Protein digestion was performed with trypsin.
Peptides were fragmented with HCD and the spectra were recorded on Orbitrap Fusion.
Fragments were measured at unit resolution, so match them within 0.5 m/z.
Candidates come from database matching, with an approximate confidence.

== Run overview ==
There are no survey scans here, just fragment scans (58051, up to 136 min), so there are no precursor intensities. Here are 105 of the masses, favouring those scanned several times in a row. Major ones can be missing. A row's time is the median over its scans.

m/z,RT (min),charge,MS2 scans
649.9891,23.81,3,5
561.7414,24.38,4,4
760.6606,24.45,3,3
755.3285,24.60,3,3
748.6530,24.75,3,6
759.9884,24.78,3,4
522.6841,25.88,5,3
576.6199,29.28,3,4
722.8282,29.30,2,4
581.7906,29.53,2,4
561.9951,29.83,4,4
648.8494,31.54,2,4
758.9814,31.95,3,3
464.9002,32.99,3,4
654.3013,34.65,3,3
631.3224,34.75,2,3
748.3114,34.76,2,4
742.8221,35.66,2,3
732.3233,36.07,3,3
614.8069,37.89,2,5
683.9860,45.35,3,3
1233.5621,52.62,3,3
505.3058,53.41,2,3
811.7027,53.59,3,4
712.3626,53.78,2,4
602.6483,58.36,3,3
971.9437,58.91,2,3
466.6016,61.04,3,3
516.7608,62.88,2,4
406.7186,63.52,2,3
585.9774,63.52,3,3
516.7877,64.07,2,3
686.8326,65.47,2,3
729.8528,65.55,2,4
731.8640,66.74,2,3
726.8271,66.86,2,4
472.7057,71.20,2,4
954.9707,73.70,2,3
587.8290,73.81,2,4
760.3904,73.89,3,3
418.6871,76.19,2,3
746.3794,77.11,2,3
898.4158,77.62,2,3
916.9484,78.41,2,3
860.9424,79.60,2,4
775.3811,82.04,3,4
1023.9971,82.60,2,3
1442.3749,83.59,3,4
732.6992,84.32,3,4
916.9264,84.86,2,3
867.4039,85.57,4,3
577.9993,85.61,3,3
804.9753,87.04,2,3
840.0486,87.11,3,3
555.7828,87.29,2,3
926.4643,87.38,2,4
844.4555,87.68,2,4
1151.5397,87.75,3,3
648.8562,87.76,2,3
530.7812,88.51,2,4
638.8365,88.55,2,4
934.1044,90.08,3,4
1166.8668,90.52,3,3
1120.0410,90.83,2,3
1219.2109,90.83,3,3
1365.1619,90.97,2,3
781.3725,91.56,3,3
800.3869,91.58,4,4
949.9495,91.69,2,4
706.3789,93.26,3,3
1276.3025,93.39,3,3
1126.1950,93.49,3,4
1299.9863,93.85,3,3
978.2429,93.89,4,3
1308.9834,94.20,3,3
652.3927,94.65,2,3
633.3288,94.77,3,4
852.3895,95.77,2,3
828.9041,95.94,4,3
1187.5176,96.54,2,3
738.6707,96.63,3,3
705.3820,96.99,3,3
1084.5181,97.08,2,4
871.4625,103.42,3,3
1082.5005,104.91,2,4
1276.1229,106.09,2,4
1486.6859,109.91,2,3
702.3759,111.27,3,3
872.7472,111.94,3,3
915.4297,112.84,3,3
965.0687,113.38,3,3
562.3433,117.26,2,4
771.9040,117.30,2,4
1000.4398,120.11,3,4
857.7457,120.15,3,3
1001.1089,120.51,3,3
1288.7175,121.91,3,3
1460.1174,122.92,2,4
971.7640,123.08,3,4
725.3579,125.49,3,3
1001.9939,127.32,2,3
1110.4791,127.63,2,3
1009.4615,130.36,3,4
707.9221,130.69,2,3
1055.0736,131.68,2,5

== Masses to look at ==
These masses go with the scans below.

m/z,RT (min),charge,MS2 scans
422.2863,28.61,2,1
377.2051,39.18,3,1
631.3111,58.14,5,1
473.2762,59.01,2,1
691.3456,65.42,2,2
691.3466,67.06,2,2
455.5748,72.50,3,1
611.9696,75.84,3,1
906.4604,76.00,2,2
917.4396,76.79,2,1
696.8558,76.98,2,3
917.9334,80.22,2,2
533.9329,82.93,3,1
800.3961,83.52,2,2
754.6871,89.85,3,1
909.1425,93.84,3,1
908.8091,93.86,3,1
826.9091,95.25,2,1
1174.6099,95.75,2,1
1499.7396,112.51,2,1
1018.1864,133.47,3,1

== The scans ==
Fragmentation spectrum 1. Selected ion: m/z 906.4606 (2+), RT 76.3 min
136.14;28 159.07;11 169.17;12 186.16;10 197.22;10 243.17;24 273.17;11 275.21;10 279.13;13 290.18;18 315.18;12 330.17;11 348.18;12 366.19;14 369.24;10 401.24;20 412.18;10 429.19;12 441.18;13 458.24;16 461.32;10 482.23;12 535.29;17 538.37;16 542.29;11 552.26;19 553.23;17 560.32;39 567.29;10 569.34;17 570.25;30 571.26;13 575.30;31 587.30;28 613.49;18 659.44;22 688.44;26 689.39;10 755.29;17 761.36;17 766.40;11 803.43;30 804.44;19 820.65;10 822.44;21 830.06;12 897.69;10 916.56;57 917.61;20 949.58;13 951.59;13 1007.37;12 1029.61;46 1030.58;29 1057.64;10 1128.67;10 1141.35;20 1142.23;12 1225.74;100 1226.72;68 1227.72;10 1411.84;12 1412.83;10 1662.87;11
Call: ASNQGEPVILDINADAGK
Match probability: 99%
Fragment assignments: [(159.07, "b2"), (186.16, "y2-H2O"), (273.17, "b3"), (275.21, "y3"), (401.24, "b4"), (441.18, "b5-NH3"), (458.24, "b5"), (461.32, "y5"), (569.34, "b6-H2O"), (570.25, "b6-NH3"), (571.26, "b6-NH3 M+1"), (575.30, "y6"), (587.30, "b6"), (613.49, "y12^2"), (688.44, "y7"), (689.39, "y7 M+1"), (766.40, "b8-NH3"), (803.43, "y8"), (804.44, "y8 M+1"), (897.69, "parent-H2O^2"), (916.56, "y9"), (917.61, "y9 M+1"), (1029.61, "y10"), (1030.58, "y10 M+1"), (1128.67, "y11"), (1225.74, "y12"), (1226.72, "y12 M+1"), (1411.84, "y14"), (1412.83, "y14 M+1")]

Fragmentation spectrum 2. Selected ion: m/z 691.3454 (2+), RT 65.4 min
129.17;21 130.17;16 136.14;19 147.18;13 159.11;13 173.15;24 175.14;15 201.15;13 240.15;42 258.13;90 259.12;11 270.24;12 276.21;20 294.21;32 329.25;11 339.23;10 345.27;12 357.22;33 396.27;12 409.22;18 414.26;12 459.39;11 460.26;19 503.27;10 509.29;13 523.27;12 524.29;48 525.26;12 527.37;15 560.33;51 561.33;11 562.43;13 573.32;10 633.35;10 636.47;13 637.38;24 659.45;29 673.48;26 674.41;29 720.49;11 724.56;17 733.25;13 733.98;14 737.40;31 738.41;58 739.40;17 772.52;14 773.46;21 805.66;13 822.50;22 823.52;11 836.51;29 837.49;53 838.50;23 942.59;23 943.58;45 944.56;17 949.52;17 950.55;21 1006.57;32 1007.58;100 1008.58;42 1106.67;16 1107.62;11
Call: SSTVGLVTLN(deam)DM(ox)K
Match probability: 95%
Fragment assignments: [(129.17, "y1-H2O"), (147.18, "y1 or a2"), (175.14, "b2"), (258.13, "b3-H2O"), (276.21, "b3"), (294.21, "y2"), (357.22, "b4-H2O"), (409.22, "y3"), (414.26, "b5-H2O"), (524.29, "y4"), (525.26, "y4 M+1"), (527.37, "b6-H2O"), (637.38, "y5"), (738.41, "y6"), (739.40, "y6 M+1"), (837.49, "y7"), (838.50, "y7 M+1"), (950.55, "y8"), (1007.58, "y9"), (1008.58, "y9 M+1"), (1106.67, "y10"), (1107.62, "y10 M+1")]

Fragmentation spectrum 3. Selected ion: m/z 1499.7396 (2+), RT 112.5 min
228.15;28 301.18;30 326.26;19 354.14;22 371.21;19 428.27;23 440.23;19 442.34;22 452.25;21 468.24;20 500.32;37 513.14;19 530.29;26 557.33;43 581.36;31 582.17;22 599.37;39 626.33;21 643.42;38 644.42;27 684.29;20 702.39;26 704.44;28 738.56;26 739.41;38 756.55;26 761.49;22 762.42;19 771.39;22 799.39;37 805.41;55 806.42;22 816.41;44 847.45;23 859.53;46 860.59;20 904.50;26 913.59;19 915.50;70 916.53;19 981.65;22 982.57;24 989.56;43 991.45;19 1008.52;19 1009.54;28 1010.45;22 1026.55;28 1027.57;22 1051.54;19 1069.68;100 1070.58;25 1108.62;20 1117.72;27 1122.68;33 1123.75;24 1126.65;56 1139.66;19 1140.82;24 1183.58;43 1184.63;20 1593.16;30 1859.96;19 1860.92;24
Call: ELEQVCNPIISGLYQGAGGPGPGGFGAQGPK
Match probability: 90%
Fragment assignments: [(301.18, "y3"), (354.14, "b3-H2O"), (500.32, "y5 or b4"), (557.33, "y6"), (581.36, "b5-H2O"), (599.37, "b5"), (684.29, "b6-H2O"), (702.39, "b6"), (704.44, "y7"), (761.49, "y8"), (799.39, "b7-NH3"), (816.41, "b7"), (913.59, "b8"), (915.50, "y10"), (916.53, "y10 M+1"), (1008.52, "b9-H2O"), (1009.54, "b9-NH3"), (1010.45, "b9-NH3 M+1"), (1026.55, "b9"), (1027.57, "b9 M+1"), (1051.54, "y12-H2O"), (1069.68, "y12"), (1070.58, "y12 M+1"), (1108.62, "y13-H2O"), (1122.68, "b10-NH3"), (1123.75, "b10-NH3 M+1"), (1126.65, "y13"), (1139.66, "b10"), (1183.58, "y14"), (1184.63, "y14 M+1"), (1859.96, "y21"), (1860.92, "y21 M+1")]

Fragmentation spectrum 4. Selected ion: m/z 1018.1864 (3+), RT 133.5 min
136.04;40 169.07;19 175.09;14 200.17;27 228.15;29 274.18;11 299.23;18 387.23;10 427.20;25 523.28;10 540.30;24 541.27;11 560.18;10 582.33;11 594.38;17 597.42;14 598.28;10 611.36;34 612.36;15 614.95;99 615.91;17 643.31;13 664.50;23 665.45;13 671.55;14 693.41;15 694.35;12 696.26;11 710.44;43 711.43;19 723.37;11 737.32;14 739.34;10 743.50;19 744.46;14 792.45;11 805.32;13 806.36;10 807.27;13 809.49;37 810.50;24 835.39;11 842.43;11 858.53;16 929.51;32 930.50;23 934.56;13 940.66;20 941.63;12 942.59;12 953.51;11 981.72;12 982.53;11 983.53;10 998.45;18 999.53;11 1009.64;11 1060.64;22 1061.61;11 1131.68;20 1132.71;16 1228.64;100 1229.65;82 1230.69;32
Call: NIAQIAVVM[+15.9949]GSCTAGGAYVPAMADENIIVR picked at isotope +2
Match probability: 90%
Fragment assignments: [(136.04, "imm(Y)"), (175.09, "y1"), (200.17, "a2"), (228.15, "b2"), (274.18, "y2"), (299.23, "b3"), (387.23, "y3"), (427.20, "b4"), (523.28, "b5-NH3"), (540.30, "b5"), (541.27, "b5 M+1"), (594.38, "b6-NH3"), (597.42, "y5-NH3"), (611.36, "b6"), (612.36, "b6 M+1"), (614.95, "y11^2"), (664.50, "y12^2"), (693.41, "b7-NH3"), (710.44, "b7"), (711.43, "b7 M+1"), (743.50, "y6"), (792.45, "b8-NH3"), (809.49, "b8"), (810.50, "b8 M+1"), (858.53, "y7"), (929.51, "y8"), (930.50, "y8 M+1"), (1060.64, "y9"), (1131.68, "y10"), (1132.71, "y10 M+1"), (1228.64, "y11"), (1229.65, "y11 M+1")]

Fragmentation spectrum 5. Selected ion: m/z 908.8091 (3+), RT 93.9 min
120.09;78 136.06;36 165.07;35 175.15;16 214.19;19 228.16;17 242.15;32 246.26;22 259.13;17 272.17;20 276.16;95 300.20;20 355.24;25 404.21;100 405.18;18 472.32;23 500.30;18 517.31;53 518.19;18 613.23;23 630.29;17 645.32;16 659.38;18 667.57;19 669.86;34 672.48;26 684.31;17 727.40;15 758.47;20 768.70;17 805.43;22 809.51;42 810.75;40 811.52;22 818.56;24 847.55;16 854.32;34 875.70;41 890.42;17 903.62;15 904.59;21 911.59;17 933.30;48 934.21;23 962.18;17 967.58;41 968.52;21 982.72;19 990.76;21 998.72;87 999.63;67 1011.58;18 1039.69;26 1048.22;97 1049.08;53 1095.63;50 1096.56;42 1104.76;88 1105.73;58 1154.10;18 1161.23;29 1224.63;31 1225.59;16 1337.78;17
Call: FQQIIVMDNGQIIEQGTHAELLAR
Match probability: 99%
Fragment assignments: [(120.09, "imm(F)"), (175.15, "y1"), (228.16, "y2-H2O"), (246.26, "y2"), (259.13, "b2-NH3 or b4^2"), (276.16, "b2"), (404.21, "b3"), (405.18, "b3 M+1"), (472.32, "y4"), (500.30, "b4-NH3"), (517.31, "b4"), (518.19, "b4 M+1"), (630.29, "b5"), (672.48, "y6"), (809.51, "y7"), (818.56, "y15^2"), (875.70, "y16^2"), (933.30, "y17^2"), (967.58, "y9"), (968.52, "y9 M+1"), (998.72, "y18^2"), (1048.22, "y19^2"), (1095.63, "y10"), (1096.56, "y10 M+1"), (1104.76, "y20^2"), (1161.23, "y21^2"), (1224.63, "y11"), (1225.59, "y11 M+1"), (1337.78, "y12")]

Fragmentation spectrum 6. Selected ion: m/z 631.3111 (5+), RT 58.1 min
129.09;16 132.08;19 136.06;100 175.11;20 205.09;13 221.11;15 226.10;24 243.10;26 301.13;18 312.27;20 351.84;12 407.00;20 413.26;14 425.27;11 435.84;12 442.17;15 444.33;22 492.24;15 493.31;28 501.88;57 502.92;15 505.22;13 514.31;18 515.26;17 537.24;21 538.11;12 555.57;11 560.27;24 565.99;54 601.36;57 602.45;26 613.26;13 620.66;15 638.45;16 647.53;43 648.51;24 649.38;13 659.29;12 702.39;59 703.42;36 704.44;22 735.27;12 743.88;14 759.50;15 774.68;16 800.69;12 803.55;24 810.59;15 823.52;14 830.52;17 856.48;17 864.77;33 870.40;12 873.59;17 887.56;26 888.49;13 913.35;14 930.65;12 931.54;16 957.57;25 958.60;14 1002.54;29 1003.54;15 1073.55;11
Call: NQQALEMLKPHQEPTLYGAN(deam)GQTSTTHR picked at isotope +1
Match probability: 90%
Fragment assignments: [(136.06, "imm(Y)"), (175.11, "y1"), (226.10, "b2-NH3"), (243.10, "b2"), (312.27, "y2"), (351.84, "y6^2"), (413.26, "y3"), (442.17, "b4"), (444.33, "y8^2"), (501.88, "y9^2"), (514.31, "y4"), (537.24, "b5-H2O or y10^2"), (565.99, "y11^2"), (601.36, "y5"), (602.45, "y5 M+1"), (647.53, "y12^2"), (702.39, "y6"), (830.52, "y7"), (864.77, "b15-H2O^2"), (873.59, "b15^2"), (887.56, "y8"), (888.49, "y8 M+1"), (931.54, "y17^2"), (1002.54, "y9"), (1003.54, "y9 M+1"), (1073.55, "y10")]

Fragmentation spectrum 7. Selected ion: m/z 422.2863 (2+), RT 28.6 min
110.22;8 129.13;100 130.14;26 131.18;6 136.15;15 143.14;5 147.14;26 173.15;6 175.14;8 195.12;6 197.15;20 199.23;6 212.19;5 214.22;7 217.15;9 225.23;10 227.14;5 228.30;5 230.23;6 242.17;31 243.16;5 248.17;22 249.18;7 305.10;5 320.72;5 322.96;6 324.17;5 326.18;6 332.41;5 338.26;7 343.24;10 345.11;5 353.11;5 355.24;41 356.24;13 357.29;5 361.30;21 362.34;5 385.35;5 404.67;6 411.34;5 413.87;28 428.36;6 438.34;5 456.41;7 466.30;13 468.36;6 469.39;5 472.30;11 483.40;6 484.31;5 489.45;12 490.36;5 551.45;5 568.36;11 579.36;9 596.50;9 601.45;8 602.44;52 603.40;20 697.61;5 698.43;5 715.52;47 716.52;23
Call: KLLQITK
Match probability: 99%
Fragment assignments: [(129.13, "y1-H2O"), (147.14, "y1"), (214.22, "a2"), (225.23, "b2-NH3"), (230.23, "y2-H2O"), (242.17, "b2"), (248.17, "y2"), (338.26, "b3-NH3"), (343.24, "y3-H2O"), (355.24, "b3"), (356.24, "b3 M+1"), (361.30, "y3"), (362.34, "y3 M+1"), (466.30, "b4-NH3"), (472.30, "y4-NH3"), (483.40, "b4"), (489.45, "y4"), (579.36, "b5-NH3"), (596.50, "b5"), (602.44, "y5"), (603.40, "y5 M+1"), (715.52, "y6"), (716.52, "y6 M+1")]

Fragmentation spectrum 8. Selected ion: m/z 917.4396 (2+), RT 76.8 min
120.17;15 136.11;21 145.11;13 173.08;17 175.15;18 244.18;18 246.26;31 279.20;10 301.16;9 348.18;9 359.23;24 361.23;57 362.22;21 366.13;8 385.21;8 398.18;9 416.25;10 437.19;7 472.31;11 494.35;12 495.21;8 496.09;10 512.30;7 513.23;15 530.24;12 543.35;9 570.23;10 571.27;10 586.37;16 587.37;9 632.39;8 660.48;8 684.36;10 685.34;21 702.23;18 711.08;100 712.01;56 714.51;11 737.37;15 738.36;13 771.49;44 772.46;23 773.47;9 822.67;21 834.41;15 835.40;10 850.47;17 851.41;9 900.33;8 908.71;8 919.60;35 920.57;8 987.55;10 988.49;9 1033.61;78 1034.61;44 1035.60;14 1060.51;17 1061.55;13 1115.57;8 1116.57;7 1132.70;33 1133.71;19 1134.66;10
Call: TAQDNGDVDFGQNLIAR
Match probability: 99%
Fragment assignments: [(120.17, "imm(F)"), (145.11, "a2"), (173.08, "b2"), (175.15, "y1"), (246.26, "y2"), (301.16, "b3"), (359.23, "y3"), (398.18, "b4-H2O"), (416.25, "b4"), (472.31, "y4"), (512.30, "b5-H2O"), (513.23, "b5-NH3"), (530.24, "b5"), (570.23, "b6-NH3"), (586.37, "y5"), (684.36, "b7-H2O"), (685.34, "b7-NH3"), (702.23, "b7"), (714.51, "y6"), (771.49, "y7"), (772.46, "y7 M+1"), (908.71, "parent-H2O^2"), (1033.61, "y9"), (1034.61, "y9 M+1"), (1115.57, "y10-NH3"), (1132.70, "y10"), (1133.71, "y10 M+1")]

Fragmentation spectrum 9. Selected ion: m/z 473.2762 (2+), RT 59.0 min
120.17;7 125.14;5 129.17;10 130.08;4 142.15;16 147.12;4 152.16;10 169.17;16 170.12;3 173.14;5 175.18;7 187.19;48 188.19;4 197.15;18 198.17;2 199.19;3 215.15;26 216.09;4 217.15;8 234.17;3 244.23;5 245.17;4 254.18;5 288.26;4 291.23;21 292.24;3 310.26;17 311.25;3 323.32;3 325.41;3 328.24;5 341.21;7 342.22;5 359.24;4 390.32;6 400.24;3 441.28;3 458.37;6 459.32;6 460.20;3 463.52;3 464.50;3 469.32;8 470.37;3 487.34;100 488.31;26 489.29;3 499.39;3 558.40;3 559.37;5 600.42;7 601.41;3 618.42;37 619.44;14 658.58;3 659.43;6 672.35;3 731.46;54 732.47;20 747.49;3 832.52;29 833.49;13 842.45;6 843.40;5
Call: LTLMPVGSK
Match probability: 99%
Fragment assignments: [(129.17, "y1-H2O"), (147.12, "y1"), (187.19, "a2"), (197.15, "b2-H2O"), (215.15, "b2"), (217.15, "y2-NH3"), (234.17, "y2"), (244.23, "y5^2"), (291.23, "y3"), (310.26, "b3-H2O"), (328.24, "b3"), (390.32, "y4"), (441.28, "b4-H2O"), (459.32, "b4"), (469.32, "y5-H2O"), (487.34, "y5"), (488.31, "y5 M+1"), (600.42, "y6-H2O"), (618.42, "y6"), (619.44, "y6 M+1"), (731.46, "y7"), (732.47, "y7 M+1"), (832.52, "y8"), (833.49, "y8 M+1")]

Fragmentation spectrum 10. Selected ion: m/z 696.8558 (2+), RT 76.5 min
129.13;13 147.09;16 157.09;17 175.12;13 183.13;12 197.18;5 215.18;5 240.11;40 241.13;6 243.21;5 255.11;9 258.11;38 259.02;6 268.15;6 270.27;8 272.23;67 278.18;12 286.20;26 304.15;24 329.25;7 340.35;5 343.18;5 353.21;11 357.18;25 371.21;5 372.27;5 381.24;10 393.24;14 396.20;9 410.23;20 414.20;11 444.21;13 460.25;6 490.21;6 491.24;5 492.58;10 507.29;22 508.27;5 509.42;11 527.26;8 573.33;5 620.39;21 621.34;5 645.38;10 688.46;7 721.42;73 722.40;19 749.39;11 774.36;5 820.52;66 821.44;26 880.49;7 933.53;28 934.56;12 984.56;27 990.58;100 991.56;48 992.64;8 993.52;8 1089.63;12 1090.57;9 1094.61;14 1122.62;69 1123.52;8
Call: SST(fo)VGLVTLNDMK
Match probability: 85%
Fragment assignments: [(129.13, "y1-H2O"), (147.09, "a2 or y1"), (157.09, "b2-H2O"), (175.12, "b2"), (278.18, "y2"), (286.20, "b3-H2O"), (304.15, "b3"), (393.24, "y3"), (460.25, "b5"), (490.21, "y4-NH3"), (507.29, "y4"), (508.27, "y4 M+1"), (573.33, "b6"), (620.39, "y5"), (621.34, "y5 M+1"), (721.42, "y6"), (722.40, "y6 M+1"), (820.52, "y7"), (821.44, "y7 M+1"), (933.53, "y8"), (934.56, "y8 M+1"), (990.58, "y9"), (991.56, "y9 M+1"), (1089.63, "y10"), (1090.57, "y10 M+1")]

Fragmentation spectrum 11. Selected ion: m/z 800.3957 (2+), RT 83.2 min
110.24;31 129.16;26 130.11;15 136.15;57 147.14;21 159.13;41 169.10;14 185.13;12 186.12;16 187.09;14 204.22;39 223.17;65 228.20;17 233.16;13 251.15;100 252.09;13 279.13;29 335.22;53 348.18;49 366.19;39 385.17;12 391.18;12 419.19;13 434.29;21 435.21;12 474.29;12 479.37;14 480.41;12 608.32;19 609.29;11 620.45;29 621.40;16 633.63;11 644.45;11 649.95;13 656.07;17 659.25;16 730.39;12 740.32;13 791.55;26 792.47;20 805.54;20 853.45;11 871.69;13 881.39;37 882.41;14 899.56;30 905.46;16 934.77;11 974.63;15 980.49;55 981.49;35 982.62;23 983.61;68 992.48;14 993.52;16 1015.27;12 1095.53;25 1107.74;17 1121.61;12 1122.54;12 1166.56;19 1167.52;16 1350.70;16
Call: HLDLESGEVWVMGK
Match probability: 99%
Fragment assignments: [(129.16, "y1-H2O"), (147.14, "y1"), (159.13, "imm(W)"), (186.12, "y2-H2O"), (204.22, "y2"), (223.17, "a2"), (233.16, "b2-H2O"), (251.15, "b2"), (335.22, "y3"), (348.18, "b3-H2O"), (366.19, "b3"), (434.29, "y4"), (479.37, "b4"), (608.32, "b5"), (620.45, "y5"), (791.55, "parent-H2O^2"), (853.45, "a8"), (881.39, "b8"), (882.41, "b8 M+1"), (905.46, "y8"), (980.49, "b9"), (981.49, "b9 M+1"), (992.48, "y9"), (1121.61, "y10"), (1166.56, "b10"), (1167.52, "b10 M+1")]

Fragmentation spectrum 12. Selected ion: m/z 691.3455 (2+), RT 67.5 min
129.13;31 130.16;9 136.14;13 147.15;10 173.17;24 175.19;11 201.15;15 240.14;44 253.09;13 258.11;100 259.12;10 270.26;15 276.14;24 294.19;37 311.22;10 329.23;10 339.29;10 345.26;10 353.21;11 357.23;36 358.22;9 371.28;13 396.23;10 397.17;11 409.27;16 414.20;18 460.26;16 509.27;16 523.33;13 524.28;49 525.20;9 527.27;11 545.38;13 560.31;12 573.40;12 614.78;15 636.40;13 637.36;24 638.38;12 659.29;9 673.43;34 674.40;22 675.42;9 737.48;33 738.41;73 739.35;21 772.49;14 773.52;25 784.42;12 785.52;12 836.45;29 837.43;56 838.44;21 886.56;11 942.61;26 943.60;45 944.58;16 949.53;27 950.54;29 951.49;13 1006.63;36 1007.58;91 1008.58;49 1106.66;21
The same precursor as scan 2, but 2 min later. The peaks in common include scan 2's y3, y4, y5, y6, y7, y8, y9 and y10.
Call: SSTVGLVTLN(deam)DM(ox)K
Match probability: 98%
Fragment assignments: [(129.13, "y1-H2O"), (147.15, "y1 or a2"), (175.19, "b2"), (258.11, "b3-H2O"), (276.14, "b3"), (294.19, "y2"), (357.23, "b4-H2O"), (358.22, "b4-H2O M+1"), (409.27, "y3"), (414.20, "b5-H2O"), (524.28, "y4"), (525.20, "y4 M+1"), (527.27, "b6-H2O"), (545.38, "b6"), (637.36, "y5"), (638.38, "y5 M+1"), (738.41, "y6"), (739.35, "y6 M+1"), (837.43, "y7"), (838.44, "y7 M+1"), (950.54, "y8"), (951.49, "y8 M+1"), (1007.58, "y9"), (1008.58, "y9 M+1"), (1106.66, "y10")]

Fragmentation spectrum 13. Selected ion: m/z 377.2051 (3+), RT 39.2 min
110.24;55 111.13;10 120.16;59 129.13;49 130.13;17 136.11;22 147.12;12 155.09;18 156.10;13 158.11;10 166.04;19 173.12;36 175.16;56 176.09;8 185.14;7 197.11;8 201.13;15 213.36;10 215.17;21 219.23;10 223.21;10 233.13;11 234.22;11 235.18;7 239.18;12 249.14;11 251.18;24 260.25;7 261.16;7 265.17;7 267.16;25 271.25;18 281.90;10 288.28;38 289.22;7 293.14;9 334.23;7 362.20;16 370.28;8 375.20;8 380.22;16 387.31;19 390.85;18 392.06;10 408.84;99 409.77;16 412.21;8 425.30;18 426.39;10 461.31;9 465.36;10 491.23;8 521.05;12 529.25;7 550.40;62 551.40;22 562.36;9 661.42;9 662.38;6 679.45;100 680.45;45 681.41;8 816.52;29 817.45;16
Call: AEIHEYVLR
Match probability: 99%
Fragment assignments: [(110.24, "imm(H)"), (136.11, "imm(Y)"), (158.11, "y1-NH3"), (173.12, "a2"), (175.16, "y1"), (201.13, "b2"), (271.25, "y2-NH3"), (288.28, "y2"), (370.28, "y3-NH3"), (387.31, "y3"), (408.84, "y6^2"), (465.36, "y7^2"), (550.40, "y4"), (551.40, "y4 M+1"), (562.36, "b5-H2O"), (679.45, "y5"), (680.45, "y5 M+1"), (816.52, "y6"), (817.45, "y6 M+1")]

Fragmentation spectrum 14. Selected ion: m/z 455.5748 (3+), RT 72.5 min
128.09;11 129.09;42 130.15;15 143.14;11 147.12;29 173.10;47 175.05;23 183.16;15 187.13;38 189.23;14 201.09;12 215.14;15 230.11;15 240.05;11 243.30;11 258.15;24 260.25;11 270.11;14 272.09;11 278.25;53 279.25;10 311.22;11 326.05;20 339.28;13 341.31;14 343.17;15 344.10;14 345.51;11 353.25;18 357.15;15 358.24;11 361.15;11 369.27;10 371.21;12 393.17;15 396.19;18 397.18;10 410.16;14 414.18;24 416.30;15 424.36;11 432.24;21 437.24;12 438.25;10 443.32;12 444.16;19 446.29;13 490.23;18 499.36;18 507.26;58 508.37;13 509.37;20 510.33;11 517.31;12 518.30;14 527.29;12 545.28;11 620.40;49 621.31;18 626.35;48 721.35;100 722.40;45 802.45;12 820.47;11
Relative to scan 10, the neutral mass is about 27.99 Da lighter. Recurring here: that scan's b2, y2, y3, y4, y5, y6 and y7. Shifted by that mass: scan 10's b5 to 432.24, b6 to 545.28.
Call: SSTVGLVTLNDMK
Match probability: 99%
Fragment assignments: [(129.09, "y1-H2O"), (147.12, "y1"), (175.05, "b2"), (258.15, "b3-H2O"), (278.25, "y2"), (361.15, "y6^2"), (393.17, "y3"), (414.18, "b5-H2O"), (432.24, "b5"), (490.23, "y4-NH3"), (507.26, "y4"), (508.37, "y4 M+1"), (527.29, "b6-H2O"), (545.28, "b6"), (620.40, "y5"), (621.31, "y5 M+1"), (626.35, "b7-H2O"), (721.35, "y6"), (722.40, "y6 M+1"), (820.47, "y7")]

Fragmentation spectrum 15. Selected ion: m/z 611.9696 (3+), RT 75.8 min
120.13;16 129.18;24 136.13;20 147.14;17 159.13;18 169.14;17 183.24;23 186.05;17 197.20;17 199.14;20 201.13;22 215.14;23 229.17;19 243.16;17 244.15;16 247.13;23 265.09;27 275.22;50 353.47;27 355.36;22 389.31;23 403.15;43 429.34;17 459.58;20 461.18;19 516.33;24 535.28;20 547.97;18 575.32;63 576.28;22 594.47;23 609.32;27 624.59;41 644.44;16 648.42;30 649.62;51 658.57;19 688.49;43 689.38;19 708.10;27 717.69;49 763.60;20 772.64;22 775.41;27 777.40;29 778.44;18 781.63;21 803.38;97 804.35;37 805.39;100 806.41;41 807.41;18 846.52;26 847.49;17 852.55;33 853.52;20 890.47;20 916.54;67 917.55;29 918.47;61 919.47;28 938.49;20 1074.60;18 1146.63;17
Against scan 1, this peptide measures about 21.98 Da heavier. Recurring here: scan 1's b2, y3, y5, y6, y7, y8 and y9. Moved by the same mass: scan 1's b6 to 609.32.
Call: ASNQGEPVILDINADAGK + a sodium ion in place of a proton (+21.982 Da) (site open)
Match probability: 90%
Fragment assignments: [(129.18, "y1-H2O"), (147.14, "y1"), (159.13, "b2"), (275.22, "y3"), (461.18, "y5"), (516.33, "b10^2"), (575.32, "y6"), (576.28, "y6 M+1"), (609.32, "b6"), (688.49, "y7"), (689.38, "y7 M+1"), (717.69, "y14^2"), (777.40, "a8"), (781.63, "y15^2"), (803.38, "y8"), (804.35, "y8 M+1"), (805.39, "b8"), (806.41, "b8 M+1"), (916.54, "y9"), (917.55, "y9 M+1"), (918.47, "b9"), (919.47, "b9 M+1"), (1146.63, "b11")]

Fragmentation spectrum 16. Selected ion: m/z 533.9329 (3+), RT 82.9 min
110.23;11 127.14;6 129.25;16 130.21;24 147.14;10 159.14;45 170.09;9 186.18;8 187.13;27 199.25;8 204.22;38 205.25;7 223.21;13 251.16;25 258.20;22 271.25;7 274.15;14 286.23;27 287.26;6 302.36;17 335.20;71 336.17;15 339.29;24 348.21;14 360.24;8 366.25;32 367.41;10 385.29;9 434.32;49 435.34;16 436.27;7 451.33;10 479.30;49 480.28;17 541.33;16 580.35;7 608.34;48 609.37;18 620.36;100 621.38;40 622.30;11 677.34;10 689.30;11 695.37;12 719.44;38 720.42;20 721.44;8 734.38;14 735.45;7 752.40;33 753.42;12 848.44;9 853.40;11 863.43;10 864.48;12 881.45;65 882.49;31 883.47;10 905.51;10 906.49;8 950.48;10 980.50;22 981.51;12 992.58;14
Same neutral mass as scan 11, in a different charge state and at about the same time. Shared peaks include that scan's b9, y1, y2, y3, y4, y5, y8 and y9.
Call: HLDLESGEVWVMGK
Match probability: 98%
Fragment assignments: [(147.14, "y1"), (159.14, "imm(W)"), (186.18, "y2-H2O"), (187.13, "y2-NH3"), (204.22, "y2"), (223.21, "a2"), (251.16, "b2"), (335.20, "y3"), (348.21, "b3-H2O or b6^2"), (360.24, "y6^2"), (366.25, "b3"), (367.41, "b3 M+1"), (434.32, "y4"), (435.34, "y4 M+1"), (451.33, "a4"), (479.30, "b4"), (480.28, "b4 M+1"), (580.35, "a5"), (608.34, "b5"), (609.37, "b5 M+1"), (620.36, "y5"), (621.38, "y5 M+1"), (677.34, "b6-H2O"), (695.37, "b6"), (719.44, "y6"), (720.42, "y6 M+1"), (734.38, "b7-H2O"), (735.45, "b7-H2O M+1"), (752.40, "b7"), (753.42, "b7 M+1"), (848.44, "y7"), (863.43, "b8-H2O"), (881.45, "b8"), (882.49, "b8 M+1"), (905.51, "y8"), (980.50, "b9"), (981.51, "b9 M+1"), (992.58, "y9")]

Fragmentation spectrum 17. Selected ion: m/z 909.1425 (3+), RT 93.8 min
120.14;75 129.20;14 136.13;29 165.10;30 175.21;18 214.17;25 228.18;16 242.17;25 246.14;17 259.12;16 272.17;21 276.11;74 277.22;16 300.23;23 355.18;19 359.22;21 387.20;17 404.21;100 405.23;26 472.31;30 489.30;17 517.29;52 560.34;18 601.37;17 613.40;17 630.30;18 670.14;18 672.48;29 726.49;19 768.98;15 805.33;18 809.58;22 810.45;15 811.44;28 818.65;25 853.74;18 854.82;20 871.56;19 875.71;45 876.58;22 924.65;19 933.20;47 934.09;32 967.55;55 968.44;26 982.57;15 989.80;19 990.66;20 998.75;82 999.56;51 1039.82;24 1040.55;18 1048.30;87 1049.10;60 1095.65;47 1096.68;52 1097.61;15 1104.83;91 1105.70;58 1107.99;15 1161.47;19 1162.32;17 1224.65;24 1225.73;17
Call: FQQIIVMDNGQIIEQGTHAELLAR picked at isotope +1
Match probability: 70%
Other contenders: FQQIIVMDN(deam)GQIIEQGTHAELLAR (prob. 15%)
Fragment assignments for the first candidate: [(120.14, "imm(F)"), (175.21, "y1"), (228.18, "y2-H2O"), (246.14, "y2"), (259.12, "b2-NH3 or b4^2"), (276.11, "b2"), (359.22, "y3"), (387.20, "b3-NH3"), (404.21, "b3"), (405.23, "b3 M+1"), (472.31, "y4"), (489.30, "a4"), (517.29, "b4"), (601.37, "y5"), (630.30, "b5"), (672.48, "y6"), (809.58, "y7 or y15-H2O^2"), (818.65, "y15^2"), (875.71, "y16^2"), (933.20, "y17^2"), (967.55, "y9"), (968.44, "y9 M+1"), (998.75, "y18^2"), (1048.30, "y19^2"), (1095.65, "y10"), (1104.83, "y20^2"), (1161.47, "y21^2"), (1224.65, "y11"), (1225.73, "y11 M+1")]

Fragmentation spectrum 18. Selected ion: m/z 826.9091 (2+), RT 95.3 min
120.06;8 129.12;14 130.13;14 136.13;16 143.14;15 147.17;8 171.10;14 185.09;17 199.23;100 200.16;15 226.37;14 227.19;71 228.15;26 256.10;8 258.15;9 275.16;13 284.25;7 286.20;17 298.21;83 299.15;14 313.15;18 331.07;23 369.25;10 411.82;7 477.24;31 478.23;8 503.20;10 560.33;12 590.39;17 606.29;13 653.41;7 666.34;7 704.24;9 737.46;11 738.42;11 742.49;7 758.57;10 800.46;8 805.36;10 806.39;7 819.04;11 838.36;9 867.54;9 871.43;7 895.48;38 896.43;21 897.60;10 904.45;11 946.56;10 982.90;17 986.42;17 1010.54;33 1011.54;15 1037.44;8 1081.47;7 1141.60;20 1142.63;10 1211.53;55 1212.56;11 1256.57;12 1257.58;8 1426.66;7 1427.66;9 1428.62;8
Call: LIAVDMDGTFLSDQK
Match probability: 90%
Fragment assignments: [(120.06, "imm(F)"), (129.12, "y1-H2O"), (130.13, "y1-NH3"), (147.17, "y1"), (199.23, "a2"), (227.19, "b2"), (258.15, "y2-NH3"), (275.16, "y2"), (298.21, "b3"), (369.25, "a4"), (477.24, "y4"), (478.23, "y4 M+1"), (590.39, "y5"), (737.46, "y6"), (838.36, "y7"), (895.48, "y8"), (896.43, "y8 M+1"), (1010.54, "y9"), (1011.54, "y9 M+1"), (1141.60, "y10"), (1142.63, "y10 M+1"), (1256.57, "y11"), (1257.58, "y11 M+1"), (1426.66, "y13")]

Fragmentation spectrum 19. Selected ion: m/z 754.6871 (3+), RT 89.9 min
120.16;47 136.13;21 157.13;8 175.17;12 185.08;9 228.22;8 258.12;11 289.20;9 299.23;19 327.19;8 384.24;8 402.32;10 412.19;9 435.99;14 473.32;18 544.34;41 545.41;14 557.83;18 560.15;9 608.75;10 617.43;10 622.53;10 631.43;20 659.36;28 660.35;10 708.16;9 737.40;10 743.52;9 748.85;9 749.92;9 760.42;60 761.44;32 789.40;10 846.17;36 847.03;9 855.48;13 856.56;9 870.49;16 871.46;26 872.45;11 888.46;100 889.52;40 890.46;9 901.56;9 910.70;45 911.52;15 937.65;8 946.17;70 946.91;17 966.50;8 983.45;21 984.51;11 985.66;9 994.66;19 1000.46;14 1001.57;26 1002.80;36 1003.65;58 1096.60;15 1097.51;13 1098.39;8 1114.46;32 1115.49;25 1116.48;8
Call: SGLNAENYENFIQTDAAINR plus a sodium ion in place of a proton (+21.982 Da), site not determined
Match probability: 90%
Fragment assignments: [(120.16, "imm(F)"), (136.13, "imm(Y)"), (157.13, "y1-H2O"), (175.17, "y1"), (258.12, "b3"), (289.20, "y2"), (384.24, "y3-H2O"), (402.32, "y3"), (473.32, "y4"), (544.34, "y5"), (545.41, "y5 M+1"), (557.83, "b10^2"), (631.43, "b11^2"), (659.36, "y6"), (660.35, "y6 M+1"), (748.85, "parent-H2O^3"), (760.42, "y7"), (761.44, "y7 M+1"), (870.49, "y8-H2O"), (871.46, "b8 or y8-NH3"), (888.46, "y8"), (889.52, "y8 M+1"), (901.56, "y15-H2O^2"), (910.70, "y15^2"), (946.17, "y16^2"), (983.45, "b9-NH3 or y9-H2O"), (1000.46, "b9"), (1001.57, "y9"), (1002.80, "y17^2"), (1114.46, "b10"), (1115.49, "b10 M+1")]

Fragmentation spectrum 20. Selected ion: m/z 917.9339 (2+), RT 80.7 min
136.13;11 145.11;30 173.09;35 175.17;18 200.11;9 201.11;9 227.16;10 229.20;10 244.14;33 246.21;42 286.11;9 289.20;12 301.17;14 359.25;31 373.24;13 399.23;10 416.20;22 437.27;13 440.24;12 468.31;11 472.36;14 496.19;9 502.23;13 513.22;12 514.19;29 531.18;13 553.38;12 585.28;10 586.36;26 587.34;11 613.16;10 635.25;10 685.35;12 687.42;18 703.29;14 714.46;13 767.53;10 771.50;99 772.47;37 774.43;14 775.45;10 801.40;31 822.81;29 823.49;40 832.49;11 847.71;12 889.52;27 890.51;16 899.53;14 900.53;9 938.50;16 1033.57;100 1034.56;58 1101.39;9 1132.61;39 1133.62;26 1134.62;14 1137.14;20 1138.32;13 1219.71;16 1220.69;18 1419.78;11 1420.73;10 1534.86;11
Compared with scan 8, this peptide measures about 0.99 Da heavier. Shared peaks include that scan's y2, y3, y4, y5, y6, y7, y9 and y10.
Call: TAQDN(deam)GDVDFGQNLIAR
Match probability: 99%
Fragment assignments: [(145.11, "a2"), (173.09, "b2"), (175.17, "y1"), (229.20, "y2-NH3"), (246.21, "y2"), (301.17, "b3"), (359.25, "y3"), (399.23, "b4-NH3"), (416.20, "b4"), (472.36, "y4"), (513.22, "b5-H2O"), (514.19, "b5-NH3"), (531.18, "b5"), (586.36, "y5"), (587.34, "y5 M+1"), (685.35, "b7-H2O"), (703.29, "b7"), (714.46, "y6"), (771.50, "y7"), (772.47, "y7 M+1"), (1033.57, "y9"), (1034.56, "y9 M+1"), (1132.61, "y10"), (1133.62, "y10 M+1"), (1419.78, "y13"), (1420.73, "y13 M+1"), (1534.86, "y14")]

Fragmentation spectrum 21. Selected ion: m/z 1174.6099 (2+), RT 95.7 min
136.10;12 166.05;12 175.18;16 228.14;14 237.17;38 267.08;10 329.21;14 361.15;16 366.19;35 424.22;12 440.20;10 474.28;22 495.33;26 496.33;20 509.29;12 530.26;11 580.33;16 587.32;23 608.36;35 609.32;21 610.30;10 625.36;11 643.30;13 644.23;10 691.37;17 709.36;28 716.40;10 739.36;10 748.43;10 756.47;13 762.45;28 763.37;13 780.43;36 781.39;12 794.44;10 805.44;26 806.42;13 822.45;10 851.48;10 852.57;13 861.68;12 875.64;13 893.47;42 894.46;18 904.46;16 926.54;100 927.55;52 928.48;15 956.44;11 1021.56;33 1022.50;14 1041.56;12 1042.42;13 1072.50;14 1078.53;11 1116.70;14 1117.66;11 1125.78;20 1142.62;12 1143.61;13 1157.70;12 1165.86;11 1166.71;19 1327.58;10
Call: VHEELTALQGQTDPLEIIADR
Match probability: 99%
Fragment assignments: [(175.18, "y1"), (237.17, "b2"), (361.15, "y3"), (366.19, "b3"), (474.28, "y4"), (495.33, "b4"), (580.33, "a5"), (587.32, "y5"), (608.36, "b5"), (691.37, "b6-H2O"), (709.36, "b6"), (716.40, "y6"), (762.45, "b7-H2O"), (763.37, "b7-H2O M+1"), (780.43, "b7"), (781.39, "b7 M+1"), (893.47, "b8"), (894.46, "b8 M+1"), (926.54, "y8"), (927.55, "y8 M+1"), (1021.56, "b9"), (1022.50, "b9 M+1"), (1041.56, "y9"), (1078.53, "b10"), (1142.62, "y10"), (1165.86, "parent-H2O^2"), (1327.58, "y12")]

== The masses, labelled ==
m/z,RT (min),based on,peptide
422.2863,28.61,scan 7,KLLQITK
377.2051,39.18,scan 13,AEIHEYVLR
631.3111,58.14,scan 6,NQQALEMLKPHQEPTLYGAN(deam)GQTSTTHR picked at isotope +1
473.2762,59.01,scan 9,LTLMPVGSK
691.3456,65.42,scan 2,SSTVGLVTLN(deam)DM(ox)K
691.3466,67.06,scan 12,SSTVGLVTLN(deam)DM(ox)K
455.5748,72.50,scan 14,SSTVGLVTLNDMK
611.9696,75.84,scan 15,"ASNQGEPVILDINADAGK, carrying a sodium ion in place of a proton (+21.982 Da) at an undetermined site"
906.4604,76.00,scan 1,ASNQGEPVILDINADAGK
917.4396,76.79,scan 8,TAQDNGDVDFGQNLIAR
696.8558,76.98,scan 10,SST(fo)VGLVTLNDMK
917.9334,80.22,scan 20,TAQDN(deam)GDVDFGQNLIAR
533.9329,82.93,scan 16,HLDLESGEVWVMGK
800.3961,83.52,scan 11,HLDLESGEVWVMGK
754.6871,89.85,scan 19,SGLNAENYENFIQTDAAINR + a sodium ion in place of a proton (+21.982 Da) (site open)
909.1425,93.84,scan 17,FQQIIVMDNGQIIEQGTHAELLAR picked at isotope +1 (modification uncertain)
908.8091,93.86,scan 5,FQQIIVMDNGQIIEQGTHAELLAR
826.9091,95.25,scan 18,LIAVDMDGTFLSDQK
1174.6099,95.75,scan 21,VHEELTALQGQTDPLEIIADR
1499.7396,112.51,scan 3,ELEQVCNPIISGLYQGAGGPGPGGFGAQGPK
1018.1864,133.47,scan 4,NIAQIAVVM[+15.9949]GSCTAGGAYVPAMADENIIVR picked at isotope +2